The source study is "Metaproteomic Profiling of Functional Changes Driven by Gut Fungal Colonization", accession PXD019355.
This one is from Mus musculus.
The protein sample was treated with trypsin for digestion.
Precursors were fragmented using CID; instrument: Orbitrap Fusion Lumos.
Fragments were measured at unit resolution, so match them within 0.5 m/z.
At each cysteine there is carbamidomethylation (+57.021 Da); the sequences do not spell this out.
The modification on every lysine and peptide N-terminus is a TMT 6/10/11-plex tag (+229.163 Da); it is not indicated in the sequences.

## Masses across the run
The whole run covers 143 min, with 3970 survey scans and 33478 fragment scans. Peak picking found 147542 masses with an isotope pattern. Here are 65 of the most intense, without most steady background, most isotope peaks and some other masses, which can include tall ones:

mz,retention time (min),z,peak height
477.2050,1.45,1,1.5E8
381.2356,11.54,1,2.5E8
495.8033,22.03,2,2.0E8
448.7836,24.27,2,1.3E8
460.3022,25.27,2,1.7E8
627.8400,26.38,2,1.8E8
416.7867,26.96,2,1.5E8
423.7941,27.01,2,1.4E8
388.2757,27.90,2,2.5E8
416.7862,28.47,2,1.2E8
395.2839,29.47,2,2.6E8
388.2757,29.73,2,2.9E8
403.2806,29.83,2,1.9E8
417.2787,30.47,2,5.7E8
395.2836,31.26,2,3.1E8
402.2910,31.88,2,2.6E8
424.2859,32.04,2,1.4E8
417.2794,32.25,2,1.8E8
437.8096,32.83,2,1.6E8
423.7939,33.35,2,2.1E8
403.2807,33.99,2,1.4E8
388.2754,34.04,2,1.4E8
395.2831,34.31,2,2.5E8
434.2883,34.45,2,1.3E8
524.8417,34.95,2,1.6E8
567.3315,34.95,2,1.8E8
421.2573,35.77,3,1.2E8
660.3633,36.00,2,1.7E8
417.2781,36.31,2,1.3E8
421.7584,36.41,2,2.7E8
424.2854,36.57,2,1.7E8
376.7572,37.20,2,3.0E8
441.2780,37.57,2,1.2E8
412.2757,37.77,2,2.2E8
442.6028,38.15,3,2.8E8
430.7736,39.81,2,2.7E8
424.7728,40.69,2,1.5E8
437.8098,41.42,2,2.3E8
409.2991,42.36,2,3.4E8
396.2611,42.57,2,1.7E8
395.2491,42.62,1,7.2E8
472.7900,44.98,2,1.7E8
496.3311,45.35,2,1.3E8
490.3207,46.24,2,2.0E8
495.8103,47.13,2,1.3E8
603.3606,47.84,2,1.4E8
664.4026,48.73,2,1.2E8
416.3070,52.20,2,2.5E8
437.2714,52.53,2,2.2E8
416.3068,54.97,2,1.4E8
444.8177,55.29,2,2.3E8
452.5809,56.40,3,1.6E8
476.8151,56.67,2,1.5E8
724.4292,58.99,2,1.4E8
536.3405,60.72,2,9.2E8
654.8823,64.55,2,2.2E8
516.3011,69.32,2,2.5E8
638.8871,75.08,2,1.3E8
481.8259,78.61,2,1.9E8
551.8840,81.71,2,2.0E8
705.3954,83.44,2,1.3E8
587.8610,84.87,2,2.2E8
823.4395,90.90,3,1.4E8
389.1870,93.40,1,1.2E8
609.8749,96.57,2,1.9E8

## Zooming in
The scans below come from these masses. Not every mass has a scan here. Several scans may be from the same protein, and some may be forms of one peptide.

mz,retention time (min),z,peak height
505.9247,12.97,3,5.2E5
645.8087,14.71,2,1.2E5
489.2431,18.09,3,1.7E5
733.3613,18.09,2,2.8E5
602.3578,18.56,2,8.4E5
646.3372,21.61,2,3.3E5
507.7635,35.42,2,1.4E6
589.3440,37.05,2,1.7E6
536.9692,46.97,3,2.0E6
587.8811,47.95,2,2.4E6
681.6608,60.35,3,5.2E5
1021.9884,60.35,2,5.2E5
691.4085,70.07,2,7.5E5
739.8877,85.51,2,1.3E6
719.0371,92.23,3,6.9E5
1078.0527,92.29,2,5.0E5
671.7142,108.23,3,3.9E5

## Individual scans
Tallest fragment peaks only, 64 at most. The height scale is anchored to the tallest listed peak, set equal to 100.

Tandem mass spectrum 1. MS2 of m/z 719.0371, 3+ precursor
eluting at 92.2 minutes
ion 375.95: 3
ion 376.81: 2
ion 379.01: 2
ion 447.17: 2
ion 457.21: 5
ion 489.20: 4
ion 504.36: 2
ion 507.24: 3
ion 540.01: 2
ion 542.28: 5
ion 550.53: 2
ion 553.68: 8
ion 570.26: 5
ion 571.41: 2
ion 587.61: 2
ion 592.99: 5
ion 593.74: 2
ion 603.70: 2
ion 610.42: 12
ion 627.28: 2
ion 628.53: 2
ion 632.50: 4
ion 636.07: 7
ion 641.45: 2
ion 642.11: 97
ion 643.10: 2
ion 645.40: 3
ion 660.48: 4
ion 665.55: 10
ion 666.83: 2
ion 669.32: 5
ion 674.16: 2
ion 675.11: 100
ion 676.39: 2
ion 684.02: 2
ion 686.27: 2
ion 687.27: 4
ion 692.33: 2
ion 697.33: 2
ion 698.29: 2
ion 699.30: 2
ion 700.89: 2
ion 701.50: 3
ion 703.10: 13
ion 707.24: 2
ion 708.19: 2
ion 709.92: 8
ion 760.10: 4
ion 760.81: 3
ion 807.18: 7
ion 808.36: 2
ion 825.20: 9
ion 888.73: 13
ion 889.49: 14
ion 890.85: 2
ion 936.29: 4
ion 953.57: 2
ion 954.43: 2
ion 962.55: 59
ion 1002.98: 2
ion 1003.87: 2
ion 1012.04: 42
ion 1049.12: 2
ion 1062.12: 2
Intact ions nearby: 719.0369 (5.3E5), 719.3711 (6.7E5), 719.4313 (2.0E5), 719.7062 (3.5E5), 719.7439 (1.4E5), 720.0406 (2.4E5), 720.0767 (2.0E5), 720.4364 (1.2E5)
Leading candidate: LGEHNINVLEGNEQFVN
Certainty: almost certain, 99%
Protein: Trypsin-4 (Try4, Q9R0T7) (or a close relative)
Matched peaks: 507.24 -> y4, 553.68 -> b8++, 610.42 -> b9++, 636.07 -> y5, 665.55 -> b10-H2O++, 675.11 -> b10++, 703.10 -> b11++, 807.18 -> y7, 808.36 -> y7 M+1, 825.20 -> b13++, 888.73 -> b14++, 936.29 -> y8, 962.55 -> b15++, 1012.04 -> b16++

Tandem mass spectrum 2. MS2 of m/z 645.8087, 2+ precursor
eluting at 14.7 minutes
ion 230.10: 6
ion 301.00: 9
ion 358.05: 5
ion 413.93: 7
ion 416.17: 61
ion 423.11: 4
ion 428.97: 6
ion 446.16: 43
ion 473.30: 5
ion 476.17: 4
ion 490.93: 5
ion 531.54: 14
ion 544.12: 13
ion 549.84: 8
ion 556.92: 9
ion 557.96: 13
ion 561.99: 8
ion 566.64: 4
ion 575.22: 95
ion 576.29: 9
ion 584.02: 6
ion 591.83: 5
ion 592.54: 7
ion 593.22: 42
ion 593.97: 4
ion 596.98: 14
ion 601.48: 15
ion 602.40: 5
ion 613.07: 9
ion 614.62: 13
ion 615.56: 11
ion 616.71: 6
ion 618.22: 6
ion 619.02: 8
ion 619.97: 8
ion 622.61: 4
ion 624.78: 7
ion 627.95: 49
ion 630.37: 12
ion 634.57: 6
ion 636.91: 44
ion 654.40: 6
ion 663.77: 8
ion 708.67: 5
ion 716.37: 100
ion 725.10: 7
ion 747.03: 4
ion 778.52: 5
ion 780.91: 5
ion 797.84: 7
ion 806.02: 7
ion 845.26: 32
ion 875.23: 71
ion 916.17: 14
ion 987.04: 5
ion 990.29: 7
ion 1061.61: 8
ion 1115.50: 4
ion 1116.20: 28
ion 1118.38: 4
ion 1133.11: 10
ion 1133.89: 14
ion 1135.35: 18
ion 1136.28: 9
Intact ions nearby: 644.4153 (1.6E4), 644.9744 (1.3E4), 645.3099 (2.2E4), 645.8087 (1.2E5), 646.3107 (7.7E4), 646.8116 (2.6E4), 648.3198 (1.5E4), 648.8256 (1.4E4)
Leading candidate: ADGAGDEAAER
Certainty: almost certain, 99%
Protein: Solute carrier family 12 member 7 (Slc12a7, Q9WVL3)
Matched peaks: 301.00 -> b1, 358.05 -> y3-NH3, 416.17 -> b2, 446.16 -> y4, 473.30 -> b3, 544.12 -> b4, 575.22 -> y5, 576.29 -> y5 M+1, 636.91 -> precursor-H2O++, 716.37 -> b6, 845.26 -> b7, 875.23 -> y9, 916.17 -> b8, 990.29 -> y10, 1116.20 -> b10

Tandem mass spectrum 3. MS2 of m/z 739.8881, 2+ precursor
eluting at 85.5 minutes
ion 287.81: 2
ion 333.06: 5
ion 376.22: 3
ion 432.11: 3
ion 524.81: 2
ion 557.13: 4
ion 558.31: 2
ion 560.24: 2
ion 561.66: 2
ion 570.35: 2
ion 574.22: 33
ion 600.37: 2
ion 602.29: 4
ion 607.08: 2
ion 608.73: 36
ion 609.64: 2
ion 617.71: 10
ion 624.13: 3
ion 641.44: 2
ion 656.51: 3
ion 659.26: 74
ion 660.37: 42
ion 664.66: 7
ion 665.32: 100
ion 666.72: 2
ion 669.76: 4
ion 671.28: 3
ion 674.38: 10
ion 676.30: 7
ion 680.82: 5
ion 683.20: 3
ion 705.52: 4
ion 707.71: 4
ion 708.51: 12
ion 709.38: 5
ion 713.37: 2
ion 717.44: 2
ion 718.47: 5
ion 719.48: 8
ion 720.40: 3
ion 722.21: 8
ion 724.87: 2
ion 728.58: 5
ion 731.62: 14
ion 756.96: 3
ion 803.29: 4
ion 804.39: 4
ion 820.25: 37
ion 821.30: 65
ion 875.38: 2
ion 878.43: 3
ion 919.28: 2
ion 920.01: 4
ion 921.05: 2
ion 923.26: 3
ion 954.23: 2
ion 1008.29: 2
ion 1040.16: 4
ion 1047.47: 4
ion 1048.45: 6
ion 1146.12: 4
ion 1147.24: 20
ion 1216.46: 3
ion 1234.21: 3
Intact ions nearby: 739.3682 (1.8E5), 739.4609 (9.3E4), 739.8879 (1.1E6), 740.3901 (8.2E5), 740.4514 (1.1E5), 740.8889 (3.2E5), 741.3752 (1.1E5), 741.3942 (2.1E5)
Leading candidate: ENSVPYQVSLN
Certainty: highly likely, 95%
Protein: Trypsin-4 (Try4, Q9R0T7)
Matched peaks: 333.06 -> y3, 432.11 -> y4, 659.26 -> b4, 660.37 -> b4 M+1, 731.62 -> precursor-NH3++, 803.29 -> y7-NH3, 820.25 -> y7, 1047.47 -> b7, 1216.46 -> b9-NH3

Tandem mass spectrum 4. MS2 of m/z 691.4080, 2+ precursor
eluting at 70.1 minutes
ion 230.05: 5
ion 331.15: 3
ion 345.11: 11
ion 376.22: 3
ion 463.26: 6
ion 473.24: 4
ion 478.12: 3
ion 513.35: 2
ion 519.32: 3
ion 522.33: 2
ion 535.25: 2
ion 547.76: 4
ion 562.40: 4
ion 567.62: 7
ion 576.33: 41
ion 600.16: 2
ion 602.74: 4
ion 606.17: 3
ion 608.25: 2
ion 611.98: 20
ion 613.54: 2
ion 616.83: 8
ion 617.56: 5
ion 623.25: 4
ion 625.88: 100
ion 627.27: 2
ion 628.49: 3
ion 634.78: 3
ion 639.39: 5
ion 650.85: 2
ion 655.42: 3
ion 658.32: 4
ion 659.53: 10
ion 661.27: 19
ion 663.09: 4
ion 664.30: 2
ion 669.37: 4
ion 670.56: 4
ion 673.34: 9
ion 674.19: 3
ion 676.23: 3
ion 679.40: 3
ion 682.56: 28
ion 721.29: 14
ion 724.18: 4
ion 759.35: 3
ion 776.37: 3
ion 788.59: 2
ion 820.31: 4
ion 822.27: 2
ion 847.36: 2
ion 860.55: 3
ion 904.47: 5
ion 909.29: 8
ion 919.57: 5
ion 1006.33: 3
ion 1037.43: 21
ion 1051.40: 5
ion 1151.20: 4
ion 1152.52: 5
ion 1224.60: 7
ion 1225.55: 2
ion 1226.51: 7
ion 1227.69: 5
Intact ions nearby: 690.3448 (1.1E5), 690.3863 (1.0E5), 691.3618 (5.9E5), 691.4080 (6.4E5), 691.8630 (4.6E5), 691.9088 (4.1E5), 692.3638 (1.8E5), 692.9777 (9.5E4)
Leading candidate: TFGADVVSK
Certainty: almost certain, 99%
Protein: Serine/threonine-protein phosphatase PP1-beta catalytic subunit (Ppp1cb, P62141)
Matched peaks: 331.15 -> b1, 376.22 -> y1, 463.26 -> y2, 478.12 -> b2, 535.25 -> b3, 562.40 -> y3, 606.17 -> b4, 661.27 -> y4, 682.56 -> precursor-H2O++, 721.29 -> b5, 759.35 -> y5-NH3, 776.37 -> y5, 820.31 -> b6, 847.36 -> y6, 904.47 -> y7, 919.57 -> b7, 1006.33 -> b8, 1051.40 -> y8

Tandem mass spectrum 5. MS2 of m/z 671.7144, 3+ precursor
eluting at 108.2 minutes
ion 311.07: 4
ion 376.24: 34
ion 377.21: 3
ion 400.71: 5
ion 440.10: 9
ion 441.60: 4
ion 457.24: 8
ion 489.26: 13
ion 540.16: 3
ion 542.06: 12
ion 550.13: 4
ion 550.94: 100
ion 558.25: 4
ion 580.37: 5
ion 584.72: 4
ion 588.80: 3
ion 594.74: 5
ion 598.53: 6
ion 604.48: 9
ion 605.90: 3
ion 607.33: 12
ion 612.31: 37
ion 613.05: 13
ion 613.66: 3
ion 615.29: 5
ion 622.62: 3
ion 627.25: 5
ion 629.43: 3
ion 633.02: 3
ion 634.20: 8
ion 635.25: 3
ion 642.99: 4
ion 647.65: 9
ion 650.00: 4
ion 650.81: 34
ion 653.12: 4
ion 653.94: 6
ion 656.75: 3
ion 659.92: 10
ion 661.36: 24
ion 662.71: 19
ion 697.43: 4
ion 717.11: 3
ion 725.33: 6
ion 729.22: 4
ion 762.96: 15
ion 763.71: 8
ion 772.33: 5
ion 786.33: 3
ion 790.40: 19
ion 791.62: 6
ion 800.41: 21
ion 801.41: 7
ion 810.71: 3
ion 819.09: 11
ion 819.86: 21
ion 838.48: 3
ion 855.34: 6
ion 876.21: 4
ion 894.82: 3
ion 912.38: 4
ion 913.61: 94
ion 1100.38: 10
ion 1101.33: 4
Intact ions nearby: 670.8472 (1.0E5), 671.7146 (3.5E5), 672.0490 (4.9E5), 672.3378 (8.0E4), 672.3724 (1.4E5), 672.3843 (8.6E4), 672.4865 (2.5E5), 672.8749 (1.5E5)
Leading candidate: GDVDLALPNVEGDLK
Certainty: almost certain, 99%
Protein: AHNAK nucleoprotein (Ahnak, E9Q616)
Matched peaks: 376.24 -> y1, 377.21 -> y1 M+1, 457.24 -> b7++, 489.26 -> y2, 550.94 -> y8++, 604.48 -> y3, 607.33 -> y9++, 612.31 -> b10++, 642.99 -> y10++, 661.36 -> y4, 762.96 -> b13++, 790.40 -> y5, 800.41 -> b6, 801.41 -> b6 M+1, 819.86 -> b14++, 913.61 -> b7

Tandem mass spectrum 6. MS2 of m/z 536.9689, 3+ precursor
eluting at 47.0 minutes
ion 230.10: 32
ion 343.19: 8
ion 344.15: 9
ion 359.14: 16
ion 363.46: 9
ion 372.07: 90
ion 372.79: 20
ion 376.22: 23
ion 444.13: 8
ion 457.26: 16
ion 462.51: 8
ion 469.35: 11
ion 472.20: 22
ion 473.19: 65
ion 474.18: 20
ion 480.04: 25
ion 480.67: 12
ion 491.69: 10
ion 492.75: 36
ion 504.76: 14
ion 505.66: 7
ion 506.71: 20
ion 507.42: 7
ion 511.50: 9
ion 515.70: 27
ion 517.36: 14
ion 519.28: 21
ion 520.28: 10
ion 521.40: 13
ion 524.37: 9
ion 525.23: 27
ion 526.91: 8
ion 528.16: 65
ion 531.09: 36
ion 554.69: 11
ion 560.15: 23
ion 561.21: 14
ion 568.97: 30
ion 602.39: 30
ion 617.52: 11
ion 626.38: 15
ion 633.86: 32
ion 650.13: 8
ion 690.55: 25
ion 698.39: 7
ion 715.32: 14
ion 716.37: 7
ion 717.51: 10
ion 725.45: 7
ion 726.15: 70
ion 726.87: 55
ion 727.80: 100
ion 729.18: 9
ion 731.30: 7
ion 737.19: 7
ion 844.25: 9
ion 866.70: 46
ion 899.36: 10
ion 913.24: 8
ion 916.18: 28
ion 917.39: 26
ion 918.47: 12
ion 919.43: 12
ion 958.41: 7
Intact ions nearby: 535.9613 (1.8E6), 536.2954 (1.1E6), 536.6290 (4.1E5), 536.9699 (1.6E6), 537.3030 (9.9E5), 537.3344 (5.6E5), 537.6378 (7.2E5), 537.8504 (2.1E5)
Leading candidate: LFCSENRPK
Certainty: almost certain, 99%
Protein: High mobility group protein B2 (Hmgb2, P30681)
Matched peaks: 343.19 -> b1, 359.14 -> y1-NH3, 372.07 -> y4++, 376.22 -> y1, 473.19 -> y2, 474.18 -> y2 M+1, 480.67 -> y6++, 531.09 -> precursor-H2O+++, 568.97 -> b7++, 617.52 -> b8++, 633.86 -> y8++, 650.13 -> b3, 737.19 -> b4

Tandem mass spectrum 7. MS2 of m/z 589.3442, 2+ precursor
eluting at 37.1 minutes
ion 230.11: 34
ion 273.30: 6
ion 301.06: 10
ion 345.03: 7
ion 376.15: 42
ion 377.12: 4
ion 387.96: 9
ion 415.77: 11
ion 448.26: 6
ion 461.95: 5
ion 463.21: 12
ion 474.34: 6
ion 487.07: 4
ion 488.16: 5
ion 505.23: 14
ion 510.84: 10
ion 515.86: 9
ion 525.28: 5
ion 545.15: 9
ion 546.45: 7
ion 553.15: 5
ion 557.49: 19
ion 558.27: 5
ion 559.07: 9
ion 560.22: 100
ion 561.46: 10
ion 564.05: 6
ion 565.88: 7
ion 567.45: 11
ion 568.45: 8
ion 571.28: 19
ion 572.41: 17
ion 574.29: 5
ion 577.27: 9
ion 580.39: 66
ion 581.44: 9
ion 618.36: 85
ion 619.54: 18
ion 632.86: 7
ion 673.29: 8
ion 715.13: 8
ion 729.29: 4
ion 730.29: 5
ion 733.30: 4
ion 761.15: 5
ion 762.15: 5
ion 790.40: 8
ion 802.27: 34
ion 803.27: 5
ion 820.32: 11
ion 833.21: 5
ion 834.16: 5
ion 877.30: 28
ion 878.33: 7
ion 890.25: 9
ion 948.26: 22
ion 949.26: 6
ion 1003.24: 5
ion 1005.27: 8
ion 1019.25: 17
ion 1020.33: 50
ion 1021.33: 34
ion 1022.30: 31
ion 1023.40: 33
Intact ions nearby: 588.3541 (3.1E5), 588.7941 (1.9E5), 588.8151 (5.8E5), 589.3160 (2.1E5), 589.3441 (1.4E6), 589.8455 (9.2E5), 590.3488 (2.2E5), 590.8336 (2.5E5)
Leading candidate: ASGDLEK
Certainty: almost certain, 99%
Protein: Aspartate aminotransferase, cytoplasmic (Got1, P05201)
Matched peaks: 301.06 -> b1, 376.15 -> y1, 377.12 -> y1 M+1, 488.16 -> y2-NH3, 505.23 -> y2, 560.22 -> b4, 580.39 -> precursor-H2O++, 618.36 -> y3, 619.54 -> y3 M+1, 673.29 -> b5, 733.30 -> y4, 790.40 -> y5, 802.27 -> b6, 803.27 -> b6 M+1, 877.30 -> y6, 878.33 -> y6 M+1

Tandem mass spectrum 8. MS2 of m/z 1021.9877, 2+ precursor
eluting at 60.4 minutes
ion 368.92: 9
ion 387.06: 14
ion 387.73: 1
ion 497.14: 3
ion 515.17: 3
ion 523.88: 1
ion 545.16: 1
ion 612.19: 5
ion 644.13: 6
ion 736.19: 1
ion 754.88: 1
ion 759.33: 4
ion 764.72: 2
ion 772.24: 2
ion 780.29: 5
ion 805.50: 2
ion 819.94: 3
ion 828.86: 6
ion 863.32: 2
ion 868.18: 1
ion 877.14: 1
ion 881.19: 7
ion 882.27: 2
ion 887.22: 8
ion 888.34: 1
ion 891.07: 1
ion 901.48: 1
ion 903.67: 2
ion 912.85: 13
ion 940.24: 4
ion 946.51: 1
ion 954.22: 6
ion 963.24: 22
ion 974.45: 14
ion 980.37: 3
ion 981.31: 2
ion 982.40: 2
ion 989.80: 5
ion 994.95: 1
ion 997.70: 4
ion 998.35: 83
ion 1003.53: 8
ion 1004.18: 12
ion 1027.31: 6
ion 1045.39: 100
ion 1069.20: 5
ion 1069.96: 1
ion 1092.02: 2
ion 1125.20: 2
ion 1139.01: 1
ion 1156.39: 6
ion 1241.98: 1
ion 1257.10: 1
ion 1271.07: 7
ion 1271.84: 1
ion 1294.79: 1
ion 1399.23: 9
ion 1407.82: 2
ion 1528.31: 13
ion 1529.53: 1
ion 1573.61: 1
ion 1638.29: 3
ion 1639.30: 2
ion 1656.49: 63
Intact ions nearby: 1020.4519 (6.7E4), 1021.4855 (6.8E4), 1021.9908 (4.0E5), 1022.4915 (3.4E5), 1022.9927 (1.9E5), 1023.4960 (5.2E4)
Leading candidate: GEEVDQSAPEQEQPATV
Certainty: almost certain, 99%
Protein: Band 4.1-like protein 3 (Epb41l3, Q9WV92)
Matched peaks: 368.92 -> y4-H2O, 387.06 -> y4, 497.14 -> y5-H2O, 515.17 -> y5, 759.33 -> b5, 772.24 -> y7, 887.22 -> b6, 888.34 -> b6 M+1, 974.45 -> b7, 980.37 -> y9-H2O, 998.35 -> y9, 1027.31 -> b8-H2O, 1045.39 -> b8, 1069.20 -> y10, 1156.39 -> y11, 1399.23 -> y13 or b11, 1528.31 -> b12, 1656.49 -> b13

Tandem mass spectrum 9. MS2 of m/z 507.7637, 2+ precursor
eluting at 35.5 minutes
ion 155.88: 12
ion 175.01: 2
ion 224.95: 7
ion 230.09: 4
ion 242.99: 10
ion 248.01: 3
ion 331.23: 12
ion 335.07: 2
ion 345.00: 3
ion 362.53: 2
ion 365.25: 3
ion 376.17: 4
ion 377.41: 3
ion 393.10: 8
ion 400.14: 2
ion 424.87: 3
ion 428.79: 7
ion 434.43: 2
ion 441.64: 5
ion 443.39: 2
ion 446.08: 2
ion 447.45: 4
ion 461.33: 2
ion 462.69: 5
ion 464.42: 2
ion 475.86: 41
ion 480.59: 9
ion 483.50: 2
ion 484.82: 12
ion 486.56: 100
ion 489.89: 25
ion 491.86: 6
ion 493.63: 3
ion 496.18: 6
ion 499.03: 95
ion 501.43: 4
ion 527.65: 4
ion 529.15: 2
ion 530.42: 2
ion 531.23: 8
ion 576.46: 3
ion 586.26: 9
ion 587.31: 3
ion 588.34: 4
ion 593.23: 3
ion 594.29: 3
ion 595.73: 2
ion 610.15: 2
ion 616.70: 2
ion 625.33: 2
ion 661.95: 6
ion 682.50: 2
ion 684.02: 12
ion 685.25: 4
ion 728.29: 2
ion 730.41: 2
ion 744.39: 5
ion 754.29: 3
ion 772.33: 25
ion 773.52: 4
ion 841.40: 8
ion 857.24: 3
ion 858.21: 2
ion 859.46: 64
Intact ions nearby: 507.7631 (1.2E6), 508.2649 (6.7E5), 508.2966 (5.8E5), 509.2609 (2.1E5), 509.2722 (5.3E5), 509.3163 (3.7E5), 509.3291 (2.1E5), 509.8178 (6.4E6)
Leading candidate: TPGTWSH
Certainty: almost certain, 98%
Protein: Aspartate aminotransferase, cytoplasmic (Got1, P05201)
Matched peaks: 155.88 -> y1, 224.95 -> y2-H2O, 242.99 -> y2, 331.23 -> b1, 499.03 -> precursor-H2O++, 586.26 -> b4, 684.02 -> y6, 754.29 -> b5-H2O, 772.33 -> b5, 773.52 -> b5 M+1, 841.40 -> b6-H2O, 859.46 -> b6

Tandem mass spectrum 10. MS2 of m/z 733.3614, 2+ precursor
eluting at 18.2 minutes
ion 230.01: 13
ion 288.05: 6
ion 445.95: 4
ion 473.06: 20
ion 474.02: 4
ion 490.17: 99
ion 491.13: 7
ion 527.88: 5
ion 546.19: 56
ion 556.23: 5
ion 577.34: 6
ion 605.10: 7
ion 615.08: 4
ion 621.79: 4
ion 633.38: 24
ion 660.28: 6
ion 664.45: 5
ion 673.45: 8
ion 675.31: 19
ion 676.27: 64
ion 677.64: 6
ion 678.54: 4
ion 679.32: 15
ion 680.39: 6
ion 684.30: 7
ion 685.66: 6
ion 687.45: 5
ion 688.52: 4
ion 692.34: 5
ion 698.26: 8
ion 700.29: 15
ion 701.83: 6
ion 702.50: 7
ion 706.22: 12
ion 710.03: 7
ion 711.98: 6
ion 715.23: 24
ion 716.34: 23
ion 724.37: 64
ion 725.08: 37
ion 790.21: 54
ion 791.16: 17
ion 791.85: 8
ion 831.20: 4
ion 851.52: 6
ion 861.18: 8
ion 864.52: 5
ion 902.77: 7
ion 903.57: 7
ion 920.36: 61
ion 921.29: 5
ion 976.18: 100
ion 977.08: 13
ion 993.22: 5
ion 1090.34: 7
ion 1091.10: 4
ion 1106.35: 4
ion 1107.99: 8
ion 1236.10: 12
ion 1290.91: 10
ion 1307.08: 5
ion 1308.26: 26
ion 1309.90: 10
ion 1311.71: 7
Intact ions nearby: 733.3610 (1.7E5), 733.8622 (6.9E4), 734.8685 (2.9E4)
Leading candidate: SNDEDADNK
Certainty: almost certain, 99%
Protein: Serine--tRNA ligase, cytoplasmic (Sars1, P26638)
Matched peaks: 490.17 -> y2, 491.13 -> y2 M+1, 546.19 -> b3, 605.10 -> y3, 675.31 -> b4, 676.27 -> y4, 724.37 -> precursor-H2O++, 725.08 -> precursor-NH3++, 790.21 -> b5, 791.16 -> b5 M+1, 861.18 -> b6, 920.36 -> y6, 921.29 -> y6 M+1, 976.18 -> b7, 977.08 -> b7 M+1, 1090.34 -> b8

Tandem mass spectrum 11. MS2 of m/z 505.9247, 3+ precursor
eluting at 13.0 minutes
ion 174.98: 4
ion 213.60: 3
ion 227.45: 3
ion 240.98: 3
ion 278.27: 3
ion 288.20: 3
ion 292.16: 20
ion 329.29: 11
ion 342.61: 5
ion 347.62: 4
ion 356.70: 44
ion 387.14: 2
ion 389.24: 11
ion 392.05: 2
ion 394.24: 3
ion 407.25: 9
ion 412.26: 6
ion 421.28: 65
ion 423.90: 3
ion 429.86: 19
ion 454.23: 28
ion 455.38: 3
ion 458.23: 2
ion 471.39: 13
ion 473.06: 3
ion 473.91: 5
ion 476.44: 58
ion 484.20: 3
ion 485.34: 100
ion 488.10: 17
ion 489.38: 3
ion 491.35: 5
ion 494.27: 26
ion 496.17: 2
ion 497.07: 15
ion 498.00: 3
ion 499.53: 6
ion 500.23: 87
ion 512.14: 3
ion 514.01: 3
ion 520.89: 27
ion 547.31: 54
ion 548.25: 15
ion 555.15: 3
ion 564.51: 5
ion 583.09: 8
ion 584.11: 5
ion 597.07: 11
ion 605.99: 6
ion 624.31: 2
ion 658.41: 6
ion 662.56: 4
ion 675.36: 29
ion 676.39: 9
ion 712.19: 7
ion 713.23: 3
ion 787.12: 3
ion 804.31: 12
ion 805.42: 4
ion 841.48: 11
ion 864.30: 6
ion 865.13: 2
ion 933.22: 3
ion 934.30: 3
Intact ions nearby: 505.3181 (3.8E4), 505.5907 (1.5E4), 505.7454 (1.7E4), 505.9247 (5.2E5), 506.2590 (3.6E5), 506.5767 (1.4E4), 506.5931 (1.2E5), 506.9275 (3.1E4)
Leading candidate: SHEEEQASTIR
Certainty: almost certain, 99%
Protein: Band 4.1-like protein 3 (Epb41l3, Q9WV92)
Matched peaks: 174.98 -> y1, 288.20 -> y2, 292.16 -> b3++, 329.29 -> y6-H2O++, 356.70 -> b4++, 389.24 -> y3, 421.28 -> b5++, 454.23 -> b2, 455.38 -> b2 M+1, 476.44 -> y4, 485.34 -> b6++, 500.23 -> precursor-H2O+++, 520.89 -> b7++, 547.31 -> y5, 548.25 -> y5 M+1, 583.09 -> b3, 675.36 -> y6, 676.39 -> y6 M+1, 712.19 -> b4, 713.23 -> b4 M+1, 804.31 -> y7, 805.42 -> y7 M+1, 841.48 -> b5

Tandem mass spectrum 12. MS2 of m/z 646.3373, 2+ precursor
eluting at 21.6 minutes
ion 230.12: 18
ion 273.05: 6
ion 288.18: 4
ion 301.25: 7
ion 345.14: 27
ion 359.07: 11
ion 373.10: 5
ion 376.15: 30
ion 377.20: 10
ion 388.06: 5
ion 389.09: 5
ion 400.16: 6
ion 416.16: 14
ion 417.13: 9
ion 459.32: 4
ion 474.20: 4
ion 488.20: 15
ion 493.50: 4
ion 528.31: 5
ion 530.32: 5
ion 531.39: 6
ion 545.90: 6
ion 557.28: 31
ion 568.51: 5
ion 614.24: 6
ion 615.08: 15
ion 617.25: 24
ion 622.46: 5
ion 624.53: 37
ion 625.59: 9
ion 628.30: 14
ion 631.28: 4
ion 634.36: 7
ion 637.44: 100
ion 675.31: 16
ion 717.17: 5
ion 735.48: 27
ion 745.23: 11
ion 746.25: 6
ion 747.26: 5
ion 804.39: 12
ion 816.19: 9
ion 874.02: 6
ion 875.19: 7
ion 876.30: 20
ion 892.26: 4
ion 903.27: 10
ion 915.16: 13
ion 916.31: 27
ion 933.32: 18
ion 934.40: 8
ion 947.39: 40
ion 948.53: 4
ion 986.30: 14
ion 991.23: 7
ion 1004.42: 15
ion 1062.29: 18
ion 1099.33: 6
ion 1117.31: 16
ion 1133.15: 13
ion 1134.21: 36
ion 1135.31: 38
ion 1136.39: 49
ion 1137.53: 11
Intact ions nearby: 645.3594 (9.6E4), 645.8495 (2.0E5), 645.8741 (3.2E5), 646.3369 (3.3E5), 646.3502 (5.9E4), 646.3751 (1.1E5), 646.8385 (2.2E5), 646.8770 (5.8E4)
Against scan 11, the neutral mass is about 224.09 Da lighter. Shared peaks include that scan's y2, y6 and y7. Shifted by that mass: that scan's b3 to 359.07 (b1 here), b4 to 488.20 (b2 here), b5 to 617.25 (b3 here).
Leading candidate: EEEQASTIR
Certainty: almost certain, 99%
Protein: Band 4.1-like protein 3 (Epb41l3, Q9WV92)
Matched peaks: 288.18 -> y2, 359.07 -> b1, 488.20 -> b2, 530.32 -> y5-NH3, 617.25 -> b3, 637.44 -> precursor-H2O++, 675.31 -> y6, 745.23 -> b4, 746.25 -> b4 M+1, 804.39 -> y7, 816.19 -> b5, 903.27 -> b6, 916.31 -> y8-NH3, 933.32 -> y8, 934.40 -> y8 M+1, 1004.42 -> b7

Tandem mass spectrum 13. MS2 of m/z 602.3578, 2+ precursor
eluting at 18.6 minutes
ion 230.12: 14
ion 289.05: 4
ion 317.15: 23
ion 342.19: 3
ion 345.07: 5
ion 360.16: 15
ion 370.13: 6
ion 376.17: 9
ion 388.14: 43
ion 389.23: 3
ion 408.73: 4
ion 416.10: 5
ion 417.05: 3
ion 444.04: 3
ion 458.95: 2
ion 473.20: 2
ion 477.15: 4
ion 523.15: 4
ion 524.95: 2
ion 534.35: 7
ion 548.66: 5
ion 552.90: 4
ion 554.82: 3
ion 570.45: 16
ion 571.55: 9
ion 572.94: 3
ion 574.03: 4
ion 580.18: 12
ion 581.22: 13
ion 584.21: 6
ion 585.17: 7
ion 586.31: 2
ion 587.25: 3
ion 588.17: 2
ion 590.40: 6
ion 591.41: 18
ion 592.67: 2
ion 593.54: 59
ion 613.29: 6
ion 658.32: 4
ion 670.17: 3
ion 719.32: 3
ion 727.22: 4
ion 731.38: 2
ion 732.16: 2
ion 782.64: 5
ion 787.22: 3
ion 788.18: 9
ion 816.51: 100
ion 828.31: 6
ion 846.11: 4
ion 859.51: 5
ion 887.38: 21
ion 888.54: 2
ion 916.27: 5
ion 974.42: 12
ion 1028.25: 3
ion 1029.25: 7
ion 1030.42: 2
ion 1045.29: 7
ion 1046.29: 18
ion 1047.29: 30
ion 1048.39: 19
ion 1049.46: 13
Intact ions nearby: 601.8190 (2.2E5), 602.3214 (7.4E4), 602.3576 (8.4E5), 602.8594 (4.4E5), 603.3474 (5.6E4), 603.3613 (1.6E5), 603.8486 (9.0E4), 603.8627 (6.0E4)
Leading candidate: SAPQGGTK
Certainty: almost certain, 99%
Protein: Solute carrier family 22 member 18 (Slc67a1, Q78KK3)
Matched peaks: 289.05 -> a1, 317.15 -> b1, 360.16 -> a2 or y5++, 370.13 -> b2-H2O, 376.17 -> y1, 388.14 -> b2, 389.23 -> b2 M+1, 477.15 -> y2, 534.35 -> y3, 591.41 -> y4, 593.54 -> precursor-H2O++, 613.29 -> b4, 670.17 -> b5, 719.32 -> y5, 727.22 -> b6, 816.51 -> y6, 828.31 -> b7, 887.38 -> y7, 888.54 -> y7 M+1

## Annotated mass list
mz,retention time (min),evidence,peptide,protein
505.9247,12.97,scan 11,SHEEEQASTIR,Epb41l3
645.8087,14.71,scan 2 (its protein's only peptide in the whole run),ADGAGDEAAER,Slc12a7 (rests on one peptide)
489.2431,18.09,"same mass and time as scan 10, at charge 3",SNDEDADNK,Sars1
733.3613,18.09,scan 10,SNDEDADNK,Sars1
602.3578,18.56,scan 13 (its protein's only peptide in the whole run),SAPQGGTK,Slc67a1 (rests on one peptide)
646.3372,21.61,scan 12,EEEQASTIR,Epb41l3
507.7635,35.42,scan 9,TPGTWSH,Got1
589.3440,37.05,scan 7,ASGDLEK,Got1
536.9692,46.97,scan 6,LFCSENRPK,Hmgb2
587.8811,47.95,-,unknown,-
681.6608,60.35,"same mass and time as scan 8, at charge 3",GEEVDQSAPEQEQPATV,Epb41l3
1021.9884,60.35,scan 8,GEEVDQSAPEQEQPATV,Epb41l3
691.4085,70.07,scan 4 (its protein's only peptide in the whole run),TFGADVVSK,Ppp1cb (rests on one peptide)
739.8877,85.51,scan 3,ENSVPYQVSLN,Try4
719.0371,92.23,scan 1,LGEHNINVLEGNEQFVN,Try4 (or a close relative)
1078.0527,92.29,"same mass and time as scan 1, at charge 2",LGEHNINVLEGNEQFVN,Try4 (or a close relative)
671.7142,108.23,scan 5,GDVDLALPNVEGDLK,Ahnak

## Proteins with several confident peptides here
- Scans 1 and 3: 2 peptides of Trypsin-4 (Try4, Q9R0T7). These scans cover residues 32-42 and 73-89 of its 246 residues. 1 of the peptides could also come from a close relative.
- Scans 7 and 9: 2 peptides of Aspartate aminotransferase, cytoplasmic (Got1, P05201). These scans cover residues 230-236 and 347-353 of its 413 residues.
- Scans 8, 11 and 12: 3 peptides of Band 4.1-like protein 3 (Epb41l3, Q9WV92). These scans cover residues 750-777 of its 929 residues.